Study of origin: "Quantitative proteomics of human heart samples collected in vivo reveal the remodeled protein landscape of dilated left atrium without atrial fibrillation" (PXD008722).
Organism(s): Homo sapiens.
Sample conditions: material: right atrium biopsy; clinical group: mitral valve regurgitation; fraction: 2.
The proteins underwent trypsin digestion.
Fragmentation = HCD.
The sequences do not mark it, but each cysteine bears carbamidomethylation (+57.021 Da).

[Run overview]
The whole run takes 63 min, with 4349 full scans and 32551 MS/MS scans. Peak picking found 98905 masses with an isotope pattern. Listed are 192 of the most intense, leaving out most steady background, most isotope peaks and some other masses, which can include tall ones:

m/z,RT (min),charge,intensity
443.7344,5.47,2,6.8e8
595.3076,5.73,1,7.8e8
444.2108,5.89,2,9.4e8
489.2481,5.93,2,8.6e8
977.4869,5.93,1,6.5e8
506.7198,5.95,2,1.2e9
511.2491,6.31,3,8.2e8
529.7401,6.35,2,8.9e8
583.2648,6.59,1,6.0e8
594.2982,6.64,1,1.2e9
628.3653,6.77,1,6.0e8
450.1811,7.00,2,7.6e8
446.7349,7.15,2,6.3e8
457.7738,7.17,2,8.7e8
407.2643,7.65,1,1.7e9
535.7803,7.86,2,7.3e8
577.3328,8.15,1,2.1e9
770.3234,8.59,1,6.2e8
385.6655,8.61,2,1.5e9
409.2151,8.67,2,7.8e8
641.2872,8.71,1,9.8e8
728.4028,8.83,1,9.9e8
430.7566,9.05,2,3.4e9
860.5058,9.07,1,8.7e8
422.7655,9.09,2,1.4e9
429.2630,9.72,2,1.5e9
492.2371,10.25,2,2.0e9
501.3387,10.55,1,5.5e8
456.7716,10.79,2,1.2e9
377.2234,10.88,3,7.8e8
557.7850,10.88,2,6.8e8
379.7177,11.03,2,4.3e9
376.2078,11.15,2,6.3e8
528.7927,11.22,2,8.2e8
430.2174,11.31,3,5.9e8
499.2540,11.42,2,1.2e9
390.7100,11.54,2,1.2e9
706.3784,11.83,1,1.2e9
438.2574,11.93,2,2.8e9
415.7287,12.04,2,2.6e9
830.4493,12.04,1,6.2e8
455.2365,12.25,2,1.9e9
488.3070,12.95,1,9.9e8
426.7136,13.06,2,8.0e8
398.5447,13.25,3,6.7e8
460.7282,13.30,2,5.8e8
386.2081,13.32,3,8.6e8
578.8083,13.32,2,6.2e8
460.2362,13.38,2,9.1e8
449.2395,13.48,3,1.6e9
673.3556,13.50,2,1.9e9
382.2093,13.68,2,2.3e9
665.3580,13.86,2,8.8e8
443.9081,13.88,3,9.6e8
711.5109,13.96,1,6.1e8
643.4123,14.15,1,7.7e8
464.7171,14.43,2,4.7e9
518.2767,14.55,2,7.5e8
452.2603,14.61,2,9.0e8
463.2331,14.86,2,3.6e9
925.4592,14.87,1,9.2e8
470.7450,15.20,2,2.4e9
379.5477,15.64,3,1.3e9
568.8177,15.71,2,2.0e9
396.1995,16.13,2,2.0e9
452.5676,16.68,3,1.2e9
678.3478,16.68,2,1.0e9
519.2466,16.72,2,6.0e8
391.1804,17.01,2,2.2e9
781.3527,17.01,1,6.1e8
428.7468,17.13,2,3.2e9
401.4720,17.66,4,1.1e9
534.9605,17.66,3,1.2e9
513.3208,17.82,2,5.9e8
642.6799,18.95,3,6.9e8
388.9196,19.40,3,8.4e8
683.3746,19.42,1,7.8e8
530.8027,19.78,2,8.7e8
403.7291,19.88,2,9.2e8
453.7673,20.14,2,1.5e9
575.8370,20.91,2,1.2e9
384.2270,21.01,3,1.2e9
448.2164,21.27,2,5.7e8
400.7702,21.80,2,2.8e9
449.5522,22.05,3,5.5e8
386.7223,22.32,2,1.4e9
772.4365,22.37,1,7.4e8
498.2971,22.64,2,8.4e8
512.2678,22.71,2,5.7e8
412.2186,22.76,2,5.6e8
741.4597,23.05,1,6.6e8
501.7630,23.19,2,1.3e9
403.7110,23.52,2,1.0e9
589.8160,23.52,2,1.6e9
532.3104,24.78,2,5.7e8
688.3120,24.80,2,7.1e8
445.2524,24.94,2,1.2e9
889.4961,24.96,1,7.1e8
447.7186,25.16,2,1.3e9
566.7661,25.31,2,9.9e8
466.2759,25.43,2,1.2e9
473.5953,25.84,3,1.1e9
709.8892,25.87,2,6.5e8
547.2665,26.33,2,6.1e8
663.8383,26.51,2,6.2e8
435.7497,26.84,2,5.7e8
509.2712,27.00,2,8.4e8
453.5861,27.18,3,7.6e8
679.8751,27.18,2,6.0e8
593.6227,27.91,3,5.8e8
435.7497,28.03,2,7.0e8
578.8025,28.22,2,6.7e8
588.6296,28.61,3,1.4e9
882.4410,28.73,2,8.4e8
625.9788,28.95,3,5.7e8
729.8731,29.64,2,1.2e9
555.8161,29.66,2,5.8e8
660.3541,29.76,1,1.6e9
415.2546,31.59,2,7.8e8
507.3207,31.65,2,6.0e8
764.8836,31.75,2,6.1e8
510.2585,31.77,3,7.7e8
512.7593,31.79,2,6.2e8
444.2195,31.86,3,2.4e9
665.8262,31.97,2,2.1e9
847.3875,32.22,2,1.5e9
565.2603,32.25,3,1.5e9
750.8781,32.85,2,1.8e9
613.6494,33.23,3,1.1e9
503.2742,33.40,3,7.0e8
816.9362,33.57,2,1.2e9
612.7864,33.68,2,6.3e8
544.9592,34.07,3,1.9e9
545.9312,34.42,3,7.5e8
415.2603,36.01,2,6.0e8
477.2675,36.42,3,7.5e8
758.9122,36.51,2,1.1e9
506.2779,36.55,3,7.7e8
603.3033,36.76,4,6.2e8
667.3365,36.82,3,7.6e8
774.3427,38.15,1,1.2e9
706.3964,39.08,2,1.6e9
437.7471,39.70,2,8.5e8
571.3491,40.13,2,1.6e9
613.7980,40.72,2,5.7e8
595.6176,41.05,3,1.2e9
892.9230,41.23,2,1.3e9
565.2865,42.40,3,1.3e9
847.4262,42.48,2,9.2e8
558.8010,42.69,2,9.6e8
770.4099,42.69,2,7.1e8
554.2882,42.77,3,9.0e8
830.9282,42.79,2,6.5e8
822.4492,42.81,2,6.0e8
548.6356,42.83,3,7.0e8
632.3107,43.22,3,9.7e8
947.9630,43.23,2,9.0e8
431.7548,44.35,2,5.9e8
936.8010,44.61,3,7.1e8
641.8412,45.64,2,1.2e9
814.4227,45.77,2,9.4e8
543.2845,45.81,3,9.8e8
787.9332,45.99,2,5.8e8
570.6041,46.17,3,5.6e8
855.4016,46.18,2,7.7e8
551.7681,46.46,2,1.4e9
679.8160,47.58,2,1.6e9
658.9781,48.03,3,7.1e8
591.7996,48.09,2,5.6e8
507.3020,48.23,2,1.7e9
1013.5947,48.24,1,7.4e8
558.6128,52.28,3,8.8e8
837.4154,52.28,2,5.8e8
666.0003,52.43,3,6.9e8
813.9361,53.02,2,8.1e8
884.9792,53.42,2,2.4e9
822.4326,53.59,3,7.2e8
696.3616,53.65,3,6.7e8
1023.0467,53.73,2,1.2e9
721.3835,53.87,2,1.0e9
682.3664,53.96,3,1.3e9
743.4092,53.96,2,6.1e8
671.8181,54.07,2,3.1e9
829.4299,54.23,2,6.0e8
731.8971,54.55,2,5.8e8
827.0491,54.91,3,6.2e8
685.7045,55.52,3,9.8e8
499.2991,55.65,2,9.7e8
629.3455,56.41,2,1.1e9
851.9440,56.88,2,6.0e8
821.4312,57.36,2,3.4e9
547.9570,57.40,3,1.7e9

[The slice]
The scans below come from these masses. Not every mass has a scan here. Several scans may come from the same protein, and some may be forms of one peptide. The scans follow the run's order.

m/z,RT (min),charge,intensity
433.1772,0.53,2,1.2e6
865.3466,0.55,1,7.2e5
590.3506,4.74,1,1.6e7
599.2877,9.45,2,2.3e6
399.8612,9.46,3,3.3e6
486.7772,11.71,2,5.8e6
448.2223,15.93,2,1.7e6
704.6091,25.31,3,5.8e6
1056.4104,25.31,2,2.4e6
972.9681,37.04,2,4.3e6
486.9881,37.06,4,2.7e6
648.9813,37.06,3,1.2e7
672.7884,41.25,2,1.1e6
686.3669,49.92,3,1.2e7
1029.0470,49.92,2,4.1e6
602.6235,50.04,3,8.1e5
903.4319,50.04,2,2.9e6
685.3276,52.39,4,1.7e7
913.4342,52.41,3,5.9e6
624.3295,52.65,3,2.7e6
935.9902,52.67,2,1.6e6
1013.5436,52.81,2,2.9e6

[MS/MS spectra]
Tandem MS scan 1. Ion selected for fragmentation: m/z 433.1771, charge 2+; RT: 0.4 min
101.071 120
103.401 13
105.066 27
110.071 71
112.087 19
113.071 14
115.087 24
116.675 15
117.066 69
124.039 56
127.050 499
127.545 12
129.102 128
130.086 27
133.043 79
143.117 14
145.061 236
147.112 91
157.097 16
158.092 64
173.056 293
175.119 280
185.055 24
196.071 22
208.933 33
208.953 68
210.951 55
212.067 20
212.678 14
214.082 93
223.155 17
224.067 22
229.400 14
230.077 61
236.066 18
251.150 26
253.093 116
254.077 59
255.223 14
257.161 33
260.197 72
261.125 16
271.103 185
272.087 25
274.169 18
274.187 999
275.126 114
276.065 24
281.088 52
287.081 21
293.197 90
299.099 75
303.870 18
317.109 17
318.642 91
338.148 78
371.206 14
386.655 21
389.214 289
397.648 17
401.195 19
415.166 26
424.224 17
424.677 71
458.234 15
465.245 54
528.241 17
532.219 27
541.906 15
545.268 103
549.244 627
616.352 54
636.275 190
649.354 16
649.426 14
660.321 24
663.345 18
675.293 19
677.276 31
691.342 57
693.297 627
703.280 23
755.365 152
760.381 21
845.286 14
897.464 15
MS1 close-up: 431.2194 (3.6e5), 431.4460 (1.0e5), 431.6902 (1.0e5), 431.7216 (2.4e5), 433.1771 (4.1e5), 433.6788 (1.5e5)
Candidate sequences:
1. GDGSCDVR: 0.99
Fragment annotation:
274.187 y2
549.244 y4
693.297 y6
173.056 b2
389.214 y3
175.119 y1
145.061 a2
636.275 y5
275.126 y4(2+)
318.642 y5(2+)
133.043 C(cam) immonium
338.148 y6-18(2+)
299.099 b4-18
158.092 y1-17
230.077 b3
257.161 y2-17
532.219 y4-17
276.065 internal CD
212.067 b3-18
112.087 R-17 immonium
675.293 y6-18
317.109 b4
371.206 y3-18

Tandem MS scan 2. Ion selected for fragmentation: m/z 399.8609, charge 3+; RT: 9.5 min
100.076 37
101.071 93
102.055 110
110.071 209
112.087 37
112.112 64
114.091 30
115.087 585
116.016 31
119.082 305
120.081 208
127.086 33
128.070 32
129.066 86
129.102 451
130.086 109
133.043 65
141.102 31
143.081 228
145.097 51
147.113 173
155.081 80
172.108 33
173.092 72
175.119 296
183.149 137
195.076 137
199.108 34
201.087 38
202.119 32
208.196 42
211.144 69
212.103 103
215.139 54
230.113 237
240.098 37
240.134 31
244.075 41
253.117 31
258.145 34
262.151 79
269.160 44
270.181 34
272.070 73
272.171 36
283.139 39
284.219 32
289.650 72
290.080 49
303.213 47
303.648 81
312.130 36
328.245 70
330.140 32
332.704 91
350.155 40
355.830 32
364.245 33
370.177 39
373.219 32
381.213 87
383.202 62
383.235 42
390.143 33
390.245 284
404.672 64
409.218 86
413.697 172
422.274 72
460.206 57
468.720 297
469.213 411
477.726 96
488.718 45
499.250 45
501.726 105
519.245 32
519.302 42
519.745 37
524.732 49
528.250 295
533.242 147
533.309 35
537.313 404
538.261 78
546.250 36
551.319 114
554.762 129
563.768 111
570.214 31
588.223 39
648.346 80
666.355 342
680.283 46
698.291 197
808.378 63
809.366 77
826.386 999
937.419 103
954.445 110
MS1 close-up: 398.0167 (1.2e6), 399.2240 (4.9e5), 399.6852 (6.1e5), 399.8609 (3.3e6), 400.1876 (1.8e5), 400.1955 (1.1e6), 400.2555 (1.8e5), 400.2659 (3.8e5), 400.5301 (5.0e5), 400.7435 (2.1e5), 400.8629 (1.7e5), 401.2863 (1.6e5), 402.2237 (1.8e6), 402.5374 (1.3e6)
Candidate sequences:
1. AATQCEFSRK: 0.99
Fragment annotation:
826.386 y6
115.087 a2
129.102 y1-18
469.213 y7-17(2+)
537.313 y4
666.355 y5
468.720 y7-18(2+)
528.250 y8(2+)
390.245 y3
230.113 internal TQ
143.081 b2
120.081 F immonium
147.113 y1
413.697 y6(2+)
554.762 y9-18(2+)
563.768 y9(2+)
954.445 y7
102.055 E immonium
130.086 y1-17
212.103 internal TQ-18
937.419 y7-17
477.726 y7(2+)
101.071 Q immonium
648.346 y5-18
155.081 internal AT-18
809.366 y6-17
272.070 internal CE-18
173.092 internal AT
133.043 C(cam) immonium
808.378 y6-18
145.097 internal AT-28
290.080 internal CE
303.213 y2
269.160 y4(2+)
519.302 y4-18
519.745 y8-18(2+)+i
112.087 R-17 immonium
390.143 internal TQC
202.119 internal TQ-28
373.219 y3-17
519.245 y8-18(2+)

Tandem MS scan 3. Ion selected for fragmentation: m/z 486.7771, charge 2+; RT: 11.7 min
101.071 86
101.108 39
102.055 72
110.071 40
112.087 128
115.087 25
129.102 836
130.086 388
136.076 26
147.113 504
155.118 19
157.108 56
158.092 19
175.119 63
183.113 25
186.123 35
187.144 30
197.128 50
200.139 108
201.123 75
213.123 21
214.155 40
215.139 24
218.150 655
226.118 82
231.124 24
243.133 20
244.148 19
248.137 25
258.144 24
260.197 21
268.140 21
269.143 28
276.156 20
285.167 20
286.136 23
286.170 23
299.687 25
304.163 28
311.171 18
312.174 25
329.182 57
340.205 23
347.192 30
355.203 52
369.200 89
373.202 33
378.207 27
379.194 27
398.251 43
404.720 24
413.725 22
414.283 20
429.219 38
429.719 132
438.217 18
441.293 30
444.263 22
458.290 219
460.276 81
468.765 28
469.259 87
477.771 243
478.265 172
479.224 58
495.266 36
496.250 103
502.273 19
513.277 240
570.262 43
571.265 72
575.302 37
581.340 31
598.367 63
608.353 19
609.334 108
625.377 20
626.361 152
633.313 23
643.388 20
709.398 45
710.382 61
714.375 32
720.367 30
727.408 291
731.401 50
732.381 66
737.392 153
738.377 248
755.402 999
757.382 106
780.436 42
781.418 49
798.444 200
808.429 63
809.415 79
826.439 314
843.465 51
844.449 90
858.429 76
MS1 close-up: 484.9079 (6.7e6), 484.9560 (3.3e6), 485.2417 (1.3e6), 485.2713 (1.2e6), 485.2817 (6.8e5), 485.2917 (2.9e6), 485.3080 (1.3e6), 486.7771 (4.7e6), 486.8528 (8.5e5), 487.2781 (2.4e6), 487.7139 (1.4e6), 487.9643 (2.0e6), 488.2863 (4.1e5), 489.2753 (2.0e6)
Candidate sequences:
1. QLRDLEAK: 0.99
Fragment annotation:
755.402 b6
129.102 y1-18
218.150 y2
147.113 y1
130.086 y1-17
826.439 b7
727.408 a6
738.377 b6-17
477.771 precursor-18(2+)
513.277 b4
798.444 a7
478.265 precursor-17(2+)
737.392 b6-18
626.361 b5
112.087 R-17 immonium
609.334 b5-17
200.139 y2-18
496.250 b4-17
369.200 b6-18(2+)
101.071 a1
460.276 y4
809.415 b7-17
201.123 y2-17
102.055 E immonium
808.429 b7-18
598.367 a5
329.182 y3-18
731.401 y6
398.251 b3
214.155 a2
101.108 K immonium
575.302 y5
495.266 b4-18
714.375 y6-17
347.192 y3
378.207 b6(2+)
248.137 b4-18(2+)
215.139 internal LE-28
404.720 b7-18(2+)
413.725 b7(2+)
243.133 internal LE
608.353 b5-18

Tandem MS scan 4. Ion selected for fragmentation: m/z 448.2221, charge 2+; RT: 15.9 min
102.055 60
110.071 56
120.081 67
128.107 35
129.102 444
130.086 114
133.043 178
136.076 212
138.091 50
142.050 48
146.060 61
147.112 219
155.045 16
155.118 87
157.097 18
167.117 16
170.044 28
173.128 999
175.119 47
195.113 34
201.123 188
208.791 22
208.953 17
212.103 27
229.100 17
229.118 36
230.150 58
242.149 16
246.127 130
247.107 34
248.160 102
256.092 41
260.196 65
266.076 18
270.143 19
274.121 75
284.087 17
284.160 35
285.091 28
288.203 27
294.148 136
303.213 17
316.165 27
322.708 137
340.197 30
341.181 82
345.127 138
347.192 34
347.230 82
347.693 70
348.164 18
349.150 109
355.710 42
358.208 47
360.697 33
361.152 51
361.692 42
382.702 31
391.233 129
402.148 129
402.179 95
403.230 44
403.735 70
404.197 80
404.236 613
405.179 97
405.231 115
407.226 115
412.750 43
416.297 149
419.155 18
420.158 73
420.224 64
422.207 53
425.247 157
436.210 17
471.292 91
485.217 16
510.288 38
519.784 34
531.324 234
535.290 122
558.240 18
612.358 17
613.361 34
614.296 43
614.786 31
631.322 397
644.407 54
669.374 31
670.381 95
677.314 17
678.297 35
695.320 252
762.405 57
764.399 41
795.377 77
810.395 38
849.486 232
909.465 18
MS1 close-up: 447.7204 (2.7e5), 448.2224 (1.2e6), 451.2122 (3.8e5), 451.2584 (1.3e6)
Candidate sequences:
1. SLCIQM[+15.9949]K: 0.98
Fragment annotation:
173.128 a2
129.102 y1-18
631.322 y5-64
695.320 y5
147.112 y1
201.123 b2
133.043 C(cam) immonium
294.148 y2
535.290 y4
130.086 y1-17
405.179 y3-17
402.179 internal CIQ
471.292 y4-64
404.197 y3-18
230.150 y2-64
422.207 y3
361.152 b3
358.208 y3-64
678.297 y5-17
316.165 y5-64(2+)
348.164 y5(2+)

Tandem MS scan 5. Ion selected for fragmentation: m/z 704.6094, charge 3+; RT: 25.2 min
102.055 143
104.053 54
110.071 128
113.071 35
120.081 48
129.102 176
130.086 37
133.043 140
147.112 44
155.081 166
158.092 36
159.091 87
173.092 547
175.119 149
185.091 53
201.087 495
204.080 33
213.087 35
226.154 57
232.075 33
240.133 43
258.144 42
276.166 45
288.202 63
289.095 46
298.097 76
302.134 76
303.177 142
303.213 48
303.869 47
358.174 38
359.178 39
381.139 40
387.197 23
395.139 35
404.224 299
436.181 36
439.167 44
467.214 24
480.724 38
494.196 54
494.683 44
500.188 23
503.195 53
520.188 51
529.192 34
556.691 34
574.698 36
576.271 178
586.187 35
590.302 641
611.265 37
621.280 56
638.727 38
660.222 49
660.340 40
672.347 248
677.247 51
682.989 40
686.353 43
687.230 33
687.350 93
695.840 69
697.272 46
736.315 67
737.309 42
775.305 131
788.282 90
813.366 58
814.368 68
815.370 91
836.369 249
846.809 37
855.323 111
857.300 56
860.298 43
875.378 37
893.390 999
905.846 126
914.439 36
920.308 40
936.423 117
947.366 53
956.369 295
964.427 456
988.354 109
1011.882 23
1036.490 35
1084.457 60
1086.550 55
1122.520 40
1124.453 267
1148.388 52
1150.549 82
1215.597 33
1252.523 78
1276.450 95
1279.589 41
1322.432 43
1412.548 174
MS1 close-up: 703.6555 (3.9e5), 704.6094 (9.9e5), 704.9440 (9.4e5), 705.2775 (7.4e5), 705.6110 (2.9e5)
Candidate sequences:
1. AETTCHCQCAGMDWTGAR: 0.99
Fragment annotation:
893.390 y8
590.302 y5
173.092 a2
201.087 b2
964.427 y9
404.224 y4
956.369 y16(2+)
1124.453 y10
836.369 y7
1412.548 y12
175.119 y1
102.055 E immonium
303.177 y3
133.043 C(cam) immonium
775.305 y13(2+)
110.071 H immonium
905.846 y15(2+)
855.323 y14(2+)
988.354 b8
1276.450 b11
159.091 W immonium
1252.523 y11
302.134 b3
298.097 internal CH
104.053 M immonium
947.366 y16-18(2+)
1148.388 b9
289.095 internal CQ
494.683 b8(2+)
860.298 b7
638.727 b11(2+)
846.809 y14-17(2+)
875.378 y8-18
158.092 y1-17
574.698 b9(2+)
586.187 internal CHCQ
232.075 internal CA
204.080 internal CA-28
1011.882 y17-18(2+)
500.188 internal TTCH
387.197 y4-17

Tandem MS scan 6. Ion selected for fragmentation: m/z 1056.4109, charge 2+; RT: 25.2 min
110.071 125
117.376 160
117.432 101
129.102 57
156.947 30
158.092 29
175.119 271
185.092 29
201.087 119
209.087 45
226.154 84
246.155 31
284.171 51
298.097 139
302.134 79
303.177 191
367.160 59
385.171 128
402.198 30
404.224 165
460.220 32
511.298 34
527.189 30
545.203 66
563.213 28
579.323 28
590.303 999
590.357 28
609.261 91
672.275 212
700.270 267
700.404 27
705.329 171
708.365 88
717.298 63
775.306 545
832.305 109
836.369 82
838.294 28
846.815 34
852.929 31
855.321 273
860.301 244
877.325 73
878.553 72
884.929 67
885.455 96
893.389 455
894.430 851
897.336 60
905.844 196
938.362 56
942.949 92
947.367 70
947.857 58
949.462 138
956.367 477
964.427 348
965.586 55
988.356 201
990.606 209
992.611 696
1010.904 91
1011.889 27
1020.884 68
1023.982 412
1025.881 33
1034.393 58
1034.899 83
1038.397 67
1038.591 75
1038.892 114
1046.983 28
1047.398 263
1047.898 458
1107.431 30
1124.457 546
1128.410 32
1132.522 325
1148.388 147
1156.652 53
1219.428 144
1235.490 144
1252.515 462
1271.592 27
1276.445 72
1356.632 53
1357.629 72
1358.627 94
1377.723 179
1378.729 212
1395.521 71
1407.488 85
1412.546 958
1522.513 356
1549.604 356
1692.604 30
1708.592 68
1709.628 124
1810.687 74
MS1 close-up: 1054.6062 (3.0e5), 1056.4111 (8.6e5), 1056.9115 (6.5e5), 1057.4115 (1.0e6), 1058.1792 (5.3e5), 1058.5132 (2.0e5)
Same neutral mass as scan 5, at another charge and at about the same time. The peaks in common include scan 5's y9, y10, y11, y12, y13(2+), y14(2+), y15(2+) and y16(2+).
Candidate sequences:
1. AETTCHCQCAGMDWTGAR: 0.99
Fragment annotation:
590.303 y5
1412.546 y12
1124.457 y10
775.306 y13(2+)
956.367 y16(2+)
1252.515 y11
1047.898 precursor-17(2+)
893.389 y8
1522.513 b13
1549.604 y13
964.427 y9
855.321 y14(2+)
175.119 y1
700.270 b6
1047.398 precursor-18(2+)
860.301 b7
672.275 a6
988.356 b8
905.844 y15(2+)
303.177 y3
705.329 y6
404.224 y4
1148.388 b9
1219.428 b10
1235.490 y11-17
298.097 internal CH
385.171 b4-18
110.071 H immonium
1709.628 y14
201.087 b2
832.305 a7
1407.488 b12
836.369 y7
302.134 b3
1810.687 y15
1276.445 b11
1395.521 y12-17
947.367 y16-18(2+)
1020.884 y17(2+)
1708.592 b14
545.203 b5-18
897.336 y15-17(2+)
947.857 y16-17(2+)
846.815 y14-17(2+)
246.155 y2
1692.604 y14-17
1107.431 y10-17
158.092 y1-17
563.213 b5
1011.889 y17-18(2+)

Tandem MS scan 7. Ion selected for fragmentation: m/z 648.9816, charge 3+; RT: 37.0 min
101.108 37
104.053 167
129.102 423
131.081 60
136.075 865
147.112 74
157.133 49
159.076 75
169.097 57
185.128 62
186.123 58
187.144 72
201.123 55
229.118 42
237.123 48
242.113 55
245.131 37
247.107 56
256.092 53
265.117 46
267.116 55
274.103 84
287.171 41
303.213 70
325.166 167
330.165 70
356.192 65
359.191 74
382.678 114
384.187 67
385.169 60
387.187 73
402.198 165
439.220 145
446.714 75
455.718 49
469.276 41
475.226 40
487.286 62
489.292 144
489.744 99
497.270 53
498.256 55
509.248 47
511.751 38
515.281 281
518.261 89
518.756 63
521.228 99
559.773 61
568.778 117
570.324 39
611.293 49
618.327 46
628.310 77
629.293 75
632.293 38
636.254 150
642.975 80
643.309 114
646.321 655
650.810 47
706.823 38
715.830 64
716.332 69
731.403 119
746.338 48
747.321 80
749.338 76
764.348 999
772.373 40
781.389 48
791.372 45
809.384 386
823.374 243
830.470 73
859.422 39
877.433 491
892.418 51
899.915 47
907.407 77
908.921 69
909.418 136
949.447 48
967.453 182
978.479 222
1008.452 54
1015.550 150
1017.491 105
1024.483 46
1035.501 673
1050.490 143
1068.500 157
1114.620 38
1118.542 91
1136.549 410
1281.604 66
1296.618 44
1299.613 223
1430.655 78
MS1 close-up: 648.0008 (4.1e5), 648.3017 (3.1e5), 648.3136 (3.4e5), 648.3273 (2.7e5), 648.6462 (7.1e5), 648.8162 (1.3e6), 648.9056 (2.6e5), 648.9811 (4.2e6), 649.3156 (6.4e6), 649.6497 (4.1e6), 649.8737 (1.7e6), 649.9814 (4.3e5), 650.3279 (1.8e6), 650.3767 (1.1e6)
Candidate sequences:
1. KGTDIMYTGTLDCWRK: 0.99
Fragment annotation:
764.348 y5
136.075 Y immonium
1035.501 y8
646.321 b6
877.433 y6
129.102 y1-18
1136.549 y9
809.384 b7
515.281 b5
1299.613 y10
978.479 y7
967.453 b9
325.166 y4(2+)
104.053 M immonium
402.198 b4
1068.500 b10
439.220 y6(2+)
489.292 y3
1050.490 b10-18
909.418 y15(2+)+i
568.778 y9(2+)
643.309 precursor-17(3+)
382.678 y5(2+)
1017.491 y8-18
489.744 y7(2+)
1118.542 y9-18
274.103 internal GTD
642.975 precursor-18(3+)
747.321 y5-17
1430.655 y11
628.310 b6-18
446.714 b8-18(2+)
159.076 internal GT
629.293 b6-17
147.112 y1
387.187 internal GTDI
330.165 internal TDI
303.213 y2
908.921 y15(2+)
716.332 y11(2+)+i
384.187 b4-18
1281.604 y10-18
715.830 y11(2+)
487.286 a5
559.773 y9-18(2+)
131.081 internal GT-28
385.169 b4-17
186.123 b2
169.097 b2-17
247.107 internal YT-18
498.256 b5-17
201.123 internal DI-28
497.270 b5-18
256.092 internal GTD-18
892.418 b8-18
455.718 b8(2+)
781.389 a7
949.447 b9-18
746.338 y5-18
237.123 internal YT-28
899.915 b15(2+)
509.248 y8-18(2+)
265.117 internal YT
618.327 a6
791.372 b7-18
1296.618 b12
229.118 internal DI
287.171 b3
772.373 y12(2+)
475.226 b9-18(2+)
859.422 y6-18
632.293 y4-17
706.823 y11-18(2+)
101.108 a1
245.131 internal IM

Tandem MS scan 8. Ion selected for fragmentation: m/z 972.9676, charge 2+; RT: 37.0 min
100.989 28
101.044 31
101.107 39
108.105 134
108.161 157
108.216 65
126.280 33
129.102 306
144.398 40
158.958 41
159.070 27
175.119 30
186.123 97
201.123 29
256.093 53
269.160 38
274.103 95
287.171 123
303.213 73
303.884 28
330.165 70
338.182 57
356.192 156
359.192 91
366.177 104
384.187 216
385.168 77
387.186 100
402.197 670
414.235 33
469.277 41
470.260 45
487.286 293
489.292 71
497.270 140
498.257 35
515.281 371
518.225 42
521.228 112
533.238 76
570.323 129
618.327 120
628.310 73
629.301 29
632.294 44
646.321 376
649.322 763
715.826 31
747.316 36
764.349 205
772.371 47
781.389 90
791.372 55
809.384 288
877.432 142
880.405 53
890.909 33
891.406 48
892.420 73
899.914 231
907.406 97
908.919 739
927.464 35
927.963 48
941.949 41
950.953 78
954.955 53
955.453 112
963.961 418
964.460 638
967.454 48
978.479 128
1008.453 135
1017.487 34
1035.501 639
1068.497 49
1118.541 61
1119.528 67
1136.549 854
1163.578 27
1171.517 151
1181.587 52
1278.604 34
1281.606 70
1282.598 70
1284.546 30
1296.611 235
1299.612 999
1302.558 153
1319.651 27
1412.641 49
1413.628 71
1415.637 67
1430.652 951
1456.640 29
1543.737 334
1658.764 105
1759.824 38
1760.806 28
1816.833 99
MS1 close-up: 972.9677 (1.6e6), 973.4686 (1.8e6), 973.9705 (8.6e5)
Same neutral mass as scan 7, in a different charge state and at about the same time. Shared peaks include scan 7's y7, y8, y9, y10, y11, y11(2+), y12(2+) and y15(2+).
Candidate sequences:
1. KGTDIMYTGTLDCWRK: 0.99
Fragment annotation:
1299.612 y10
1430.652 y11
1136.549 y9
649.322 y4
908.919 y15(2+)
402.197 b4
1035.501 y8
964.460 precursor-17(2+)
963.961 precursor-18(2+)
646.321 b6
515.281 b5
1543.737 y12
129.102 y1-18
487.286 a5
809.384 b7
1296.611 b12
899.914 b15(2+)
384.187 b4-18
764.349 y5
877.432 y6
497.270 b5-18
978.479 y7
287.171 b3
618.327 a6
1658.764 y13
387.186 internal GTDI
1816.833 y15
186.123 b2
274.103 internal GTD
781.389 a7
385.168 b4-17
628.310 b6-18
303.213 y2
892.420 b8-18
489.292 y3
1413.628 y11-17
1282.598 y10-18+i
1281.606 y10-18
330.165 internal TDI
1119.528 y9-17
1118.541 y9-18
791.372 b7-18
880.405 y14(2+)
256.093 internal GTD-18
1181.587 b11
1068.497 b10
1412.641 y11-18
891.406 b15-17(2+)
967.454 b9
772.371 y12(2+)
632.294 y4-17
101.107 a1
269.160 b3-18
1759.824 y14
747.316 y5-17
498.257 b5-17
1278.604 b12-18
1017.487 y8-18
890.909 b15-18(2+)
715.826 y11(2+)
1456.640 b13
629.301 b6-17
1163.578 b11-18

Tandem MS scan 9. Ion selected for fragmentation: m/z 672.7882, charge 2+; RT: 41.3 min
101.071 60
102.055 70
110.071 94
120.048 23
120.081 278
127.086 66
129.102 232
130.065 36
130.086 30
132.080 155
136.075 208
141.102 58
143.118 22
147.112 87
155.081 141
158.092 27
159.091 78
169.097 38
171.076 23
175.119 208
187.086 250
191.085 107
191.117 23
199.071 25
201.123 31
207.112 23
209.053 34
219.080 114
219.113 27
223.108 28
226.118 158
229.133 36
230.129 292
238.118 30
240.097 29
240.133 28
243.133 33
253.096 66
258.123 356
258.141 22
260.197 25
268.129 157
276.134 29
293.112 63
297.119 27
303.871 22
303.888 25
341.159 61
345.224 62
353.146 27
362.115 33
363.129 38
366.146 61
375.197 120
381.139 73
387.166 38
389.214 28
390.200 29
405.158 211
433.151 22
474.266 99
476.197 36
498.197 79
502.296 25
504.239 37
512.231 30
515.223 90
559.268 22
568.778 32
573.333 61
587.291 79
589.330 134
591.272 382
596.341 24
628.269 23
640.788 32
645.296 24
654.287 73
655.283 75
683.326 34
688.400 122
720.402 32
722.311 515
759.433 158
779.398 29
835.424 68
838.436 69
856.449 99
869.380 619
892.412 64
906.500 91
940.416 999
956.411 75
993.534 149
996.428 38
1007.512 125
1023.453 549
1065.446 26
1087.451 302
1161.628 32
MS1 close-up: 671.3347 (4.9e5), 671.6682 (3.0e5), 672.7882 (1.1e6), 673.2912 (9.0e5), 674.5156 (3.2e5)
Candidate sequences:
1. AWM[+15.9949]AFMSEAER: 0.99
Fragment annotation:
940.416 y8
869.380 y7
1023.453 y9-64
722.311 y6
591.272 y5
258.123 b2
1087.451 y9
230.129 a2
120.081 F immonium
405.158 b3
175.119 y1
375.197 y3
219.080 internal M[+15.9949]A
191.085 internal M[+15.9949]A-28
159.091 W immonium
102.055 E immonium
341.159 b3-64
366.146 internal M[+15.9949]AF
504.239 y4
476.197 b4
640.788 precursor-64(2+)
353.146 y6-17(2+)
158.092 y1-17
219.113 internal AF
628.269 y10-18(2+)
191.117 internal AF-28
559.268 b5-64

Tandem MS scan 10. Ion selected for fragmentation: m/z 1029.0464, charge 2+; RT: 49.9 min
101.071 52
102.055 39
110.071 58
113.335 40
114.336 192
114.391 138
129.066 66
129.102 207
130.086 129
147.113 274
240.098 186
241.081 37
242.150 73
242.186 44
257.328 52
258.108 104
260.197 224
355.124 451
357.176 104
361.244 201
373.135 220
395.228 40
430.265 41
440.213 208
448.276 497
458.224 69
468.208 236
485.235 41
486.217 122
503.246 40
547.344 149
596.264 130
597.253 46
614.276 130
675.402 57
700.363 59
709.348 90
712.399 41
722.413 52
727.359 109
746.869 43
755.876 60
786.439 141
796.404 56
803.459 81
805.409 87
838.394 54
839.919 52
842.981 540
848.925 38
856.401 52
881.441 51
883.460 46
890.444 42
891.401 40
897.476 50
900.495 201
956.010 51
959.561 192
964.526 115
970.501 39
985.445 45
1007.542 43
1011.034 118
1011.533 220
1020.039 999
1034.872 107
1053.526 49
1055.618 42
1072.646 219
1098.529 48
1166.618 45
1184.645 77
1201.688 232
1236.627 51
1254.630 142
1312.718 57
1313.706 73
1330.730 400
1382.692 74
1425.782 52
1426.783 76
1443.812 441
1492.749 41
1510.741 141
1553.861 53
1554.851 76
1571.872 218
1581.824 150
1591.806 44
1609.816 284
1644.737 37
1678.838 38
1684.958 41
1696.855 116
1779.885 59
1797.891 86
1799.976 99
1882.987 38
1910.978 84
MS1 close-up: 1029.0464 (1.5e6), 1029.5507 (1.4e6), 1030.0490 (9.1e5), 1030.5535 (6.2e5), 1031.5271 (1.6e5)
Candidate sequences:
1. EQDLQLEELRQQVSTLK: 0.99
Fragment annotation:
1020.039 precursor-18(2+)
842.981 y14(2+)
448.276 y4
355.124 b3-18
1443.812 y12
1330.730 y11
1609.816 b13
147.113 y1
468.208 b4-18
1201.688 y10
260.197 y2
373.135 b3
1072.646 y9
1571.872 y13
129.102 y1-18
361.244 y3
900.495 y15(2+)
959.561 y8
240.098 b2-18
1581.824 a13
547.344 y5
1254.630 b10
786.439 y13(2+)
1510.741 b12
614.276 b5
596.264 b5-18
130.086 y1-17
486.217 b4
1696.855 b14
964.526 y16(2+)
727.359 b6
258.108 b2
357.176 internal QDL
1799.976 y15
709.348 b6-18
805.409 b13(2+)
1797.891 b15
1910.978 b16
803.459 y7
1554.851 y13-17
1426.783 y12-17
1382.692 b11
1313.706 y11-17
242.150 internal LQ
458.224 a4
755.876 b12(2+)
1779.885 b15-18
1312.718 y11-18
675.402 y6
796.404 b13-18(2+)
838.394 b7-18
1553.861 y13-18
722.413 y12(2+)
839.919 b14-18(2+)
101.071 Q immonium
856.401 b7
1236.627 b10-18
1098.529 b9
597.253 b5-17
985.445 b8
242.186 y2-18
1591.806 b13-18
746.869 b12-18(2+)
890.444 b15-18(2+)
1055.618 y9-17
485.235 internal QDLQ
1492.749 b12-18
430.265 y4-18
1684.958 y14
102.055 a1
848.925 b14(2+)
1678.838 b14-18
1882.987 a16
241.081 b2-17

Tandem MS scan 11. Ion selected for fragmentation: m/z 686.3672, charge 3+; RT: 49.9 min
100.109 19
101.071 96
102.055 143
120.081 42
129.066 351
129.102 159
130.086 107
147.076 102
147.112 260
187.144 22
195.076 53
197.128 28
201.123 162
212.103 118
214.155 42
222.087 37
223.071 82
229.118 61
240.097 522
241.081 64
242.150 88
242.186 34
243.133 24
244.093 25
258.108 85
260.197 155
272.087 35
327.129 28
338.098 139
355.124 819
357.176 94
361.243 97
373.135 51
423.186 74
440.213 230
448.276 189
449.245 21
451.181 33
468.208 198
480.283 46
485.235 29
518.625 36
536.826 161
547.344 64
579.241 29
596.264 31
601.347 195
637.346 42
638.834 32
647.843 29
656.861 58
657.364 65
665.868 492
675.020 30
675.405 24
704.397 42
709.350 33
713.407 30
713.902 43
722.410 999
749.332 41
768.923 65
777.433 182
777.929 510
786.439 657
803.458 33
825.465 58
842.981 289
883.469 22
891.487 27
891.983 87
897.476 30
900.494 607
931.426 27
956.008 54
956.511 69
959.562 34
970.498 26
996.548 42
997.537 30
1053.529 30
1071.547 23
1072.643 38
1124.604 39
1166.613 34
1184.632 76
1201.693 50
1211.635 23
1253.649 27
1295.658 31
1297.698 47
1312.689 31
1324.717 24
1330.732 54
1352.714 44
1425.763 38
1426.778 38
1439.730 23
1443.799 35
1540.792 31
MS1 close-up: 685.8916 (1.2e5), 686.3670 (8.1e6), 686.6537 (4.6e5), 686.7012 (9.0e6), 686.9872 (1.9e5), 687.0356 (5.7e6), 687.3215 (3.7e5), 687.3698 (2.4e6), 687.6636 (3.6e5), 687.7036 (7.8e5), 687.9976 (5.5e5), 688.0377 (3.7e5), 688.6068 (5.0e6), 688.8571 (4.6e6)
The same neutral mass as scan 10, in a different charge state and at about the same time. Recurring here: scan 10's y8, y9, y10, y11, y12(2+), y13(2+), y14(2+) and y15(2+).
Candidate sequences:
1. EQDLQLEELRQQVSTLK: 0.99
Fragment annotation:
722.410 y12(2+)
355.124 b3-18
786.439 y13(2+)
900.494 y15(2+)
240.097 b2-18
777.929 y13-17(2+)
665.868 y11(2+)
842.981 y14(2+)
147.112 y1
468.208 b4-18
601.347 y10(2+)
448.276 y4
777.433 y13-18(2+)
201.123 internal DL-28
536.826 y9(2+)
129.102 y1-18
260.197 y2
102.055 a1
130.086 y1-17
361.243 y3
101.071 Q immonium
357.176 internal QDL
242.150 internal LQ
891.983 y15-17(2+)
258.108 b2
657.364 y11-18(2+)+i
241.081 b2-17
547.344 y5
229.118 internal DL
656.861 y11-18(2+)
1330.732 y11
373.135 b3
1201.693 y10
480.283 y8(2+)
713.902 y12-17(2+)
214.155 internal LQ-28
1072.643 y9
1426.778 y12-17
242.186 y2-18
959.562 y8
709.350 b6-18
803.458 y7
596.264 b5-18
713.407 y12-18(2+)
485.235 internal QDLQ
891.487 y15-18(2+)
244.093 internal QD
675.405 y6
243.133 internal LE

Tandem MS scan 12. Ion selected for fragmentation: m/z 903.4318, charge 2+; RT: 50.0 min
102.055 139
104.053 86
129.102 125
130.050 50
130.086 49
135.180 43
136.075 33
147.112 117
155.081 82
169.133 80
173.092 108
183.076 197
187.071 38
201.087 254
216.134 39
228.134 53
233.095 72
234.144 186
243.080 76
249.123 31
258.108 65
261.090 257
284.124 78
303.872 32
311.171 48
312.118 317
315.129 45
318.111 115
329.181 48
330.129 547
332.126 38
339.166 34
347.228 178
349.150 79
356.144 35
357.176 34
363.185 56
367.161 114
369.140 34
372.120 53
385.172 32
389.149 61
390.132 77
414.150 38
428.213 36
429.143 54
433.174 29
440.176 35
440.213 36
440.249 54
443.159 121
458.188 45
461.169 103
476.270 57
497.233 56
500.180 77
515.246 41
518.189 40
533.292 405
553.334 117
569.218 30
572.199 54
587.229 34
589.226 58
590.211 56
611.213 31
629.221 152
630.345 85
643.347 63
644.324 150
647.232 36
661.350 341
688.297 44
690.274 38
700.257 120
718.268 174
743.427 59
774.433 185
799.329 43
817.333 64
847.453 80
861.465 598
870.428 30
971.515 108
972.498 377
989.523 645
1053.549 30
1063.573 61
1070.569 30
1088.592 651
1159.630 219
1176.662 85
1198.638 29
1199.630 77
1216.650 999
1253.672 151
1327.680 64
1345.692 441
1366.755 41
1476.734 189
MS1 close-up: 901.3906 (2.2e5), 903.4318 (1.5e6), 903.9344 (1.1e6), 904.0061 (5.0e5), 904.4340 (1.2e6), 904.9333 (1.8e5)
Candidate sequences:
1. Q[+0.9840]AEMEGAVQSIQGELSK: 0.99
Fragment annotation:
1216.650 y12
1088.592 y10
989.523 y9
861.465 y8
330.129 b3
1345.692 y13
533.292 y5
972.498 y9-17
661.350 y6
312.118 b3-18
261.090 internal EM
201.087 b2
1159.630 y11
183.076 b2-18
1476.734 y14
234.144 y2
774.433 y7
347.228 y3
718.268 b7
629.221 b6-18
644.324 y6-17
102.055 a1
129.102 y1-18
443.159 b4-18
700.257 b7-18
147.112 y1
318.111 internal MEG
173.092 a2
971.515 y9-18
461.169 b4
104.053 M immonium
1199.630 y12-17
390.132 internal EME
243.080 internal EM-18
233.095 internal EM-28
258.108 internal EGA
817.333 b8
1327.680 y13-18
389.149 internal MEGA
476.270 y4
590.211 b5
572.199 b5-18
228.134 internal VQ
372.120 internal EME-18
130.086 y1-17
329.181 internal QSI
311.171 internal QSI-18
315.129 internal QGE
799.329 b8-18
216.134 y2-18
187.071 internal EG
690.274 a7
332.126 internal AEM
647.232 b6
428.213 internal IQGE
357.176 internal EGAV
433.174 a4
1198.638 y12-18

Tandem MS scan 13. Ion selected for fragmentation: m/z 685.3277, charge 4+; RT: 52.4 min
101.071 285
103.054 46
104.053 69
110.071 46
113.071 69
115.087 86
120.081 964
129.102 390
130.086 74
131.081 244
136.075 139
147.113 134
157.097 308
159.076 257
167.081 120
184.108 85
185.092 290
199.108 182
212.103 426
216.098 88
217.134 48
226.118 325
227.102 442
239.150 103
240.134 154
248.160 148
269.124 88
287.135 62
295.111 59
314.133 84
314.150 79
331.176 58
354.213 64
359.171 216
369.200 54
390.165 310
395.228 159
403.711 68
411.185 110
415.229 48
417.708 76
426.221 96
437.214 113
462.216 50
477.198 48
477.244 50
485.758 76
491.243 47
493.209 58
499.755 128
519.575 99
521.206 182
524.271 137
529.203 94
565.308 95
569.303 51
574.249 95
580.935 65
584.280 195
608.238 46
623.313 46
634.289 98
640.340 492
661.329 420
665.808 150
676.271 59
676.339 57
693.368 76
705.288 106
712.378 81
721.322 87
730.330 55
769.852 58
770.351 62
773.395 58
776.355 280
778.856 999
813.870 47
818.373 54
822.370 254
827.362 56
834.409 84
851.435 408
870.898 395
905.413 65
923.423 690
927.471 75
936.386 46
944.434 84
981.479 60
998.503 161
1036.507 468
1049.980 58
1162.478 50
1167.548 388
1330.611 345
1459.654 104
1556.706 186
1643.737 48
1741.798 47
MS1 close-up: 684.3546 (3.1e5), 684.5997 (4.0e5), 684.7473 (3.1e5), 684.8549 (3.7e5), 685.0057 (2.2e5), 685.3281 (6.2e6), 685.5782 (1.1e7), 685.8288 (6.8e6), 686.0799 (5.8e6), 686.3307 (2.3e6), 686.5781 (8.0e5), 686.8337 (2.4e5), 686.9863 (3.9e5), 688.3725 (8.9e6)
Candidate sequences:
1. ASQKPQPNFPSPEYMIFDHEFTK: 0.99
Fragment annotation:
778.856 y12(2+)
120.081 F immonium
923.423 y7
640.340 b6
1036.507 y8
227.102 internal PE
212.103 internal PN
661.329 y5
851.435 b8
870.898 y14(2+)
129.102 y1-18
1167.548 y9
1330.611 y10
226.118 internal PQ
390.165 internal PEY
157.097 internal PS-28
185.092 internal PS
101.071 Q immonium
776.355 y6
159.076 b2
822.370 y13(2+)
131.081 a2
359.171 internal PNF
584.280 y9(2+)
1556.706 y12
199.108 internal PE-28
521.206 internal PEYM
998.503 b9
395.228 y3
665.808 y10(2+)
248.160 y2
136.075 Y immonium
524.271 y4
147.113 y1
499.755 b9(2+)
167.081 internal PS-18
437.214 internal PQPN
411.185 internal PSPE
705.288 internal PSPEYM
1459.654 y11
519.575 y12(3+)
634.289 internal PEYMI
426.221 b8(2+)
574.249 internal PSPEY
529.203 internal FDHE
216.098 internal SQ
269.124 b3-18
721.322 y11-18(2+)
184.108 internal PN-28
944.434 y15(2+)
314.133 internal SPE
834.409 b8-17
417.708 b8-17(2+)
130.086 y1-17
104.053 M immonium
905.413 y7-18
580.935 y14(3+)
354.213 internal QKP
770.351 y12-18(2+)+i
287.135 b3
981.479 b9-17
295.111 internal YM
769.852 y12-18(2+)
1049.980 y17(2+)
730.330 y11(2+)
369.200 b7(2+)
462.216 y7(2+)
1643.737 y13
415.229 b4
477.198 internal SPEY
491.243 b9-17(2+)
623.313 b6-17
110.071 H immonium

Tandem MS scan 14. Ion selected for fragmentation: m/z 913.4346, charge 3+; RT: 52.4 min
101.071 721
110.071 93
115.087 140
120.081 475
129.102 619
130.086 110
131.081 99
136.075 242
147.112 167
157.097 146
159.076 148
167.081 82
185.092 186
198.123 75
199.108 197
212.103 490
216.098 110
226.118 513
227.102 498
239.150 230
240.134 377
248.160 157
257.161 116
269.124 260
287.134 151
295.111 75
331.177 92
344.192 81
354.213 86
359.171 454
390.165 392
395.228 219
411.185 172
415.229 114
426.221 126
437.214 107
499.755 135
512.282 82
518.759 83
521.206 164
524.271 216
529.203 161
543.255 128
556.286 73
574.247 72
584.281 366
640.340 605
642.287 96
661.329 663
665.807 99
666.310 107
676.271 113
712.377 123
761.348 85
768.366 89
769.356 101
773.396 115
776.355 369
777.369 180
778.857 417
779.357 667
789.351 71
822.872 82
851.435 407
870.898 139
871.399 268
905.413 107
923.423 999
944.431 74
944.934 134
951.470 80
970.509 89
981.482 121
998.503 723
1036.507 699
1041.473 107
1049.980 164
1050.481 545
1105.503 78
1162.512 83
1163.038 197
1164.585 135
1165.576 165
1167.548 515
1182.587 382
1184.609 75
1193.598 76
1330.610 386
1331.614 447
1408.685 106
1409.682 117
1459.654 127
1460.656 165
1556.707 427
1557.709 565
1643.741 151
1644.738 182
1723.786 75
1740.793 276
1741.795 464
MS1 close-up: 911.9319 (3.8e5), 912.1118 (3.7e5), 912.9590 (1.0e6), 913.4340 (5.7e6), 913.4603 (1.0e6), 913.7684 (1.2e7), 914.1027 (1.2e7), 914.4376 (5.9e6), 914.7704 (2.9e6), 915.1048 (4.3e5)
Same neutral mass as scan 13, in a different charge state and at about the same time. Recurring here: scan 13's y10(2+), y11, y12, y12(2+), y13, y14(2+), y15(2+) and y17(2+).
Candidate sequences:
1. ASQKPQPNFPSPEYMIFDHEFTK: 0.99
Fragment annotation:
923.423 y7
998.503 b9
101.071 Q immonium
1036.507 y8
779.357 y12(2+)+i
661.329 y5
129.102 y1-18
640.340 b6
1557.709 y12+i
1167.548 y9
226.118 internal PQ
227.102 internal PE
212.103 internal PN
120.081 F immonium
1741.795 y14+i
359.171 internal PNF
1331.614 y10+i
1556.707 y12
778.857 y12(2+)
851.435 b8
390.165 internal PEY
1330.610 y10
1182.587 b11
776.355 y6
584.281 y9(2+)
1740.793 y14
871.399 y14(2+)+i
269.124 b3-18
136.075 Y immonium
395.228 y3
524.271 y4
199.108 internal PE-28
185.092 internal PS
1644.738 y13+i
777.369 b14-18(2+)
411.185 internal PSPE
147.112 y1
1460.656 y11+i
521.206 internal PEYM
1049.980 y17(2+)
529.203 internal FDHE
248.160 y2
287.134 b3
1643.741 y13
159.076 b2
157.097 internal PS-28
870.898 y14(2+)
499.755 b9(2+)
1164.585 b11-18
944.934 y15(2+)+i
543.255 internal PNFPS
1459.654 y11
426.221 b8(2+)
981.482 b9-17
1409.682 b13+i
257.161 internal QK
415.229 b4
130.086 y1-17
216.098 internal SQ
437.214 internal PQPN
1041.473 y17-17(2+)
905.413 y7-18
666.310 y10(2+)+i
1408.685 b13
665.807 y10(2+)
131.081 a2
110.071 H immonium
970.509 a9
354.213 internal QKP
518.759 y8(2+)
512.282 b5
167.081 internal PS-18
344.192 internal SQK
1105.503 y18-17(2+)
198.123 internal PQ-28
295.111 internal YM
944.431 y15(2+)
574.247 internal PSPEY

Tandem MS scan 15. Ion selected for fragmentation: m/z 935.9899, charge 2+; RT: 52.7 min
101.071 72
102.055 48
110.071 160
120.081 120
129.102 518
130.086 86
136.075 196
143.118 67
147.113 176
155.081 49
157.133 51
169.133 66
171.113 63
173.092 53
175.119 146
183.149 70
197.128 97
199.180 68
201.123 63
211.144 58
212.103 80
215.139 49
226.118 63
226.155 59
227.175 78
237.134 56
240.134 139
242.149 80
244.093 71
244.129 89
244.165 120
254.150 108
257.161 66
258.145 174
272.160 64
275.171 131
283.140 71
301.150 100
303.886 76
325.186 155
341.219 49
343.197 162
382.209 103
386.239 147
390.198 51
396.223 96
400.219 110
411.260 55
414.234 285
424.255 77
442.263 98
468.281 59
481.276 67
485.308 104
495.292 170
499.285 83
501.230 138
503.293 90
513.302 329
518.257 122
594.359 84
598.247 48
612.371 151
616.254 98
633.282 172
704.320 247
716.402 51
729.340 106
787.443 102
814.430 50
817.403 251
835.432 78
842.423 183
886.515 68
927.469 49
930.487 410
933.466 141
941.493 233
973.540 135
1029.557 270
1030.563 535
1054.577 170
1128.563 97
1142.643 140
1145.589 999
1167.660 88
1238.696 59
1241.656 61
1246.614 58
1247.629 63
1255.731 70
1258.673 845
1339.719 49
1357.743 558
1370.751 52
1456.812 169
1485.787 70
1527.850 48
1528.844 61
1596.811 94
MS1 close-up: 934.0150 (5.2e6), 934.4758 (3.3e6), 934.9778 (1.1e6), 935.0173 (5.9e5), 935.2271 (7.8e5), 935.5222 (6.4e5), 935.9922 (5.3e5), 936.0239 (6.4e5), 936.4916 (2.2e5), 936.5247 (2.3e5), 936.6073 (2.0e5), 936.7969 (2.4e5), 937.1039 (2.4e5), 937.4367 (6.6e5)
Candidate sequences:
1. KEQDDLLVLLADQDQK: 0.99
Fragment annotation:
129.102 y1-18
930.487 y8
1029.557 y9
817.403 y7
704.320 y6
941.493 b8
842.423 b7
147.113 y1
258.145 b2
633.282 y5
1054.577 b9
1142.643 y10
240.134 b2-18
501.230 b4
275.171 y2
518.257 y4
729.340 b6
616.254 b5
1596.811 b14
1167.660 b10
130.086 y1-17
101.071 Q immonium
1255.731 y11
1485.787 y13
257.161 y2-18
1238.696 b11
1370.751 y12
390.198 y3
814.430 a7
927.469 precursor-17(2+)
598.247 b5-18
102.055 E immonium

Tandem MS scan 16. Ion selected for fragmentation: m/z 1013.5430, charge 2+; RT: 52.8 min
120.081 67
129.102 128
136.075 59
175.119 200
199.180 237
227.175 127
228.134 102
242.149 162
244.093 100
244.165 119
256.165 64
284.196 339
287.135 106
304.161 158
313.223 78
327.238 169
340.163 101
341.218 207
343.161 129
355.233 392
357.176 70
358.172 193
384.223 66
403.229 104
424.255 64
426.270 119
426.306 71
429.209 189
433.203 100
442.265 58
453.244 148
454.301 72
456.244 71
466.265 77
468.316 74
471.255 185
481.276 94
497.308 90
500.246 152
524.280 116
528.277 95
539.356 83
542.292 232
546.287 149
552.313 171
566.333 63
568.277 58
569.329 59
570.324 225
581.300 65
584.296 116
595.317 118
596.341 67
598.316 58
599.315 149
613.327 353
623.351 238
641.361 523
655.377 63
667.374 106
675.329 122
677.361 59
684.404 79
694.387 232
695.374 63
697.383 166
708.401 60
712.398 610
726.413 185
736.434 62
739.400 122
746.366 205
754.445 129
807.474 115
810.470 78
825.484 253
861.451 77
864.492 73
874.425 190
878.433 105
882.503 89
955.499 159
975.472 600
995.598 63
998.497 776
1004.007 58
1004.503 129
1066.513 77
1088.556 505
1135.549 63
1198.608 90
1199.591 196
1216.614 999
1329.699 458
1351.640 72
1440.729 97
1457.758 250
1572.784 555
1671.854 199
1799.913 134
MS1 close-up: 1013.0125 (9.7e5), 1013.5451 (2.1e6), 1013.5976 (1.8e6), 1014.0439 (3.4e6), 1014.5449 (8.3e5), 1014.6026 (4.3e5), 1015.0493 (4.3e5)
Candidate sequences:
1. IIGAVDQIQLTQAQ[+0.9840]LEER: 0.99
Fragment annotation:
1216.614 y10
975.472 y8
1572.784 y13
1088.556 y9
1329.699 y11
355.233 b4
284.196 b3
1457.758 y12
199.180 a2
341.218 internal IGAV
746.366 y6
175.119 y1
1671.854 y14
1199.591 y10-17
874.425 y7
471.255 internal QLTQ
327.238 a4
697.383 b7
242.149 internal QI
304.161 y2
546.287 y4
1799.913 y16
343.161 internal VDQ
227.175 b2
675.329 y5
287.135 y2-17
228.134 internal GAV
433.203 y3
244.093 internal DQ
1440.729 y12-17
528.277 y4-18
1198.608 y10-18
810.470 b8
454.301 b5
426.306 a5
456.244 internal VDQI
357.176 internal DQI
569.329 b6

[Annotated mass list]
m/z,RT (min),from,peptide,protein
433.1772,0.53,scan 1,GDGSCDVR,FLNA (or a close relative)
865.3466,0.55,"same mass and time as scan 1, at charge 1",GDGSCDVR,FLNA (or a close relative)
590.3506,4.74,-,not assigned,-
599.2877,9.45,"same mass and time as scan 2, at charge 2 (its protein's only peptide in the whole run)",AATQCEFSRK,DCUN1D2 (rests on one peptide)
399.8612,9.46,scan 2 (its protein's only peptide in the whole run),AATQCEFSRK,DCUN1D2 (rests on one peptide)
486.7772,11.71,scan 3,QLRDLEAK,MYO18A
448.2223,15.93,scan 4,SLCIQM[+15.9949]K,MYO18A
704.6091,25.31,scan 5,AETTCHCQCAGMDWTGAR,RETN
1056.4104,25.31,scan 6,AETTCHCQCAGMDWTGAR,RETN
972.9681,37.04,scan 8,KGTDIMYTGTLDCWRK,SLC25A5
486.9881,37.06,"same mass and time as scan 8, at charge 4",KGTDIMYTGTLDCWRK,SLC25A5
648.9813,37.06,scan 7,KGTDIMYTGTLDCWRK,SLC25A5
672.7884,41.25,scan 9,AWM[+15.9949]AFMSEAER,PACSIN2
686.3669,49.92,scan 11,EQDLQLEELRQQVSTLK,USO1
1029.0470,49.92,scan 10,EQDLQLEELRQQVSTLK,USO1
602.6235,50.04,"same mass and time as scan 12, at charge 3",Q[+0.9840]AEMEGAVQSIQGELSK,CAVIN1
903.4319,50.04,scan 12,Q[+0.9840]AEMEGAVQSIQGELSK,CAVIN1
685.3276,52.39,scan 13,ASQKPQPNFPSPEYMIFDHEFTK,USO1
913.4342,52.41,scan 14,ASQKPQPNFPSPEYMIFDHEFTK,USO1
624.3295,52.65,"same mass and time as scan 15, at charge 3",KEQDDLLVLLADQDQK,USO1
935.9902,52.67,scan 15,KEQDDLLVLLADQDQK,USO1
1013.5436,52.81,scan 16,IIGAVDQIQLTQAQ[+0.9840]LEER,CAVIN1

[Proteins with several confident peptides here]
- Scans 3 and 4: 2 peptides of Unconventional myosin-XVIIIa (MYO18A, Q92614). These scans cover residues 1020-1026 and 1543-1550 of its 2054 residues.
- Scans 10, 11, 13, 14 and 15: 3 peptides of General vesicular transport factor p115 (USO1, O60763). These scans cover residues 593-615, 661-677 and 904-919 of its 962 residues.
- Scans 12 and 16: 2 peptides of Caveolae-associated protein 1 (CAVIN1, Q6NZI2). These scans cover residues 61-95 of its 390 residues.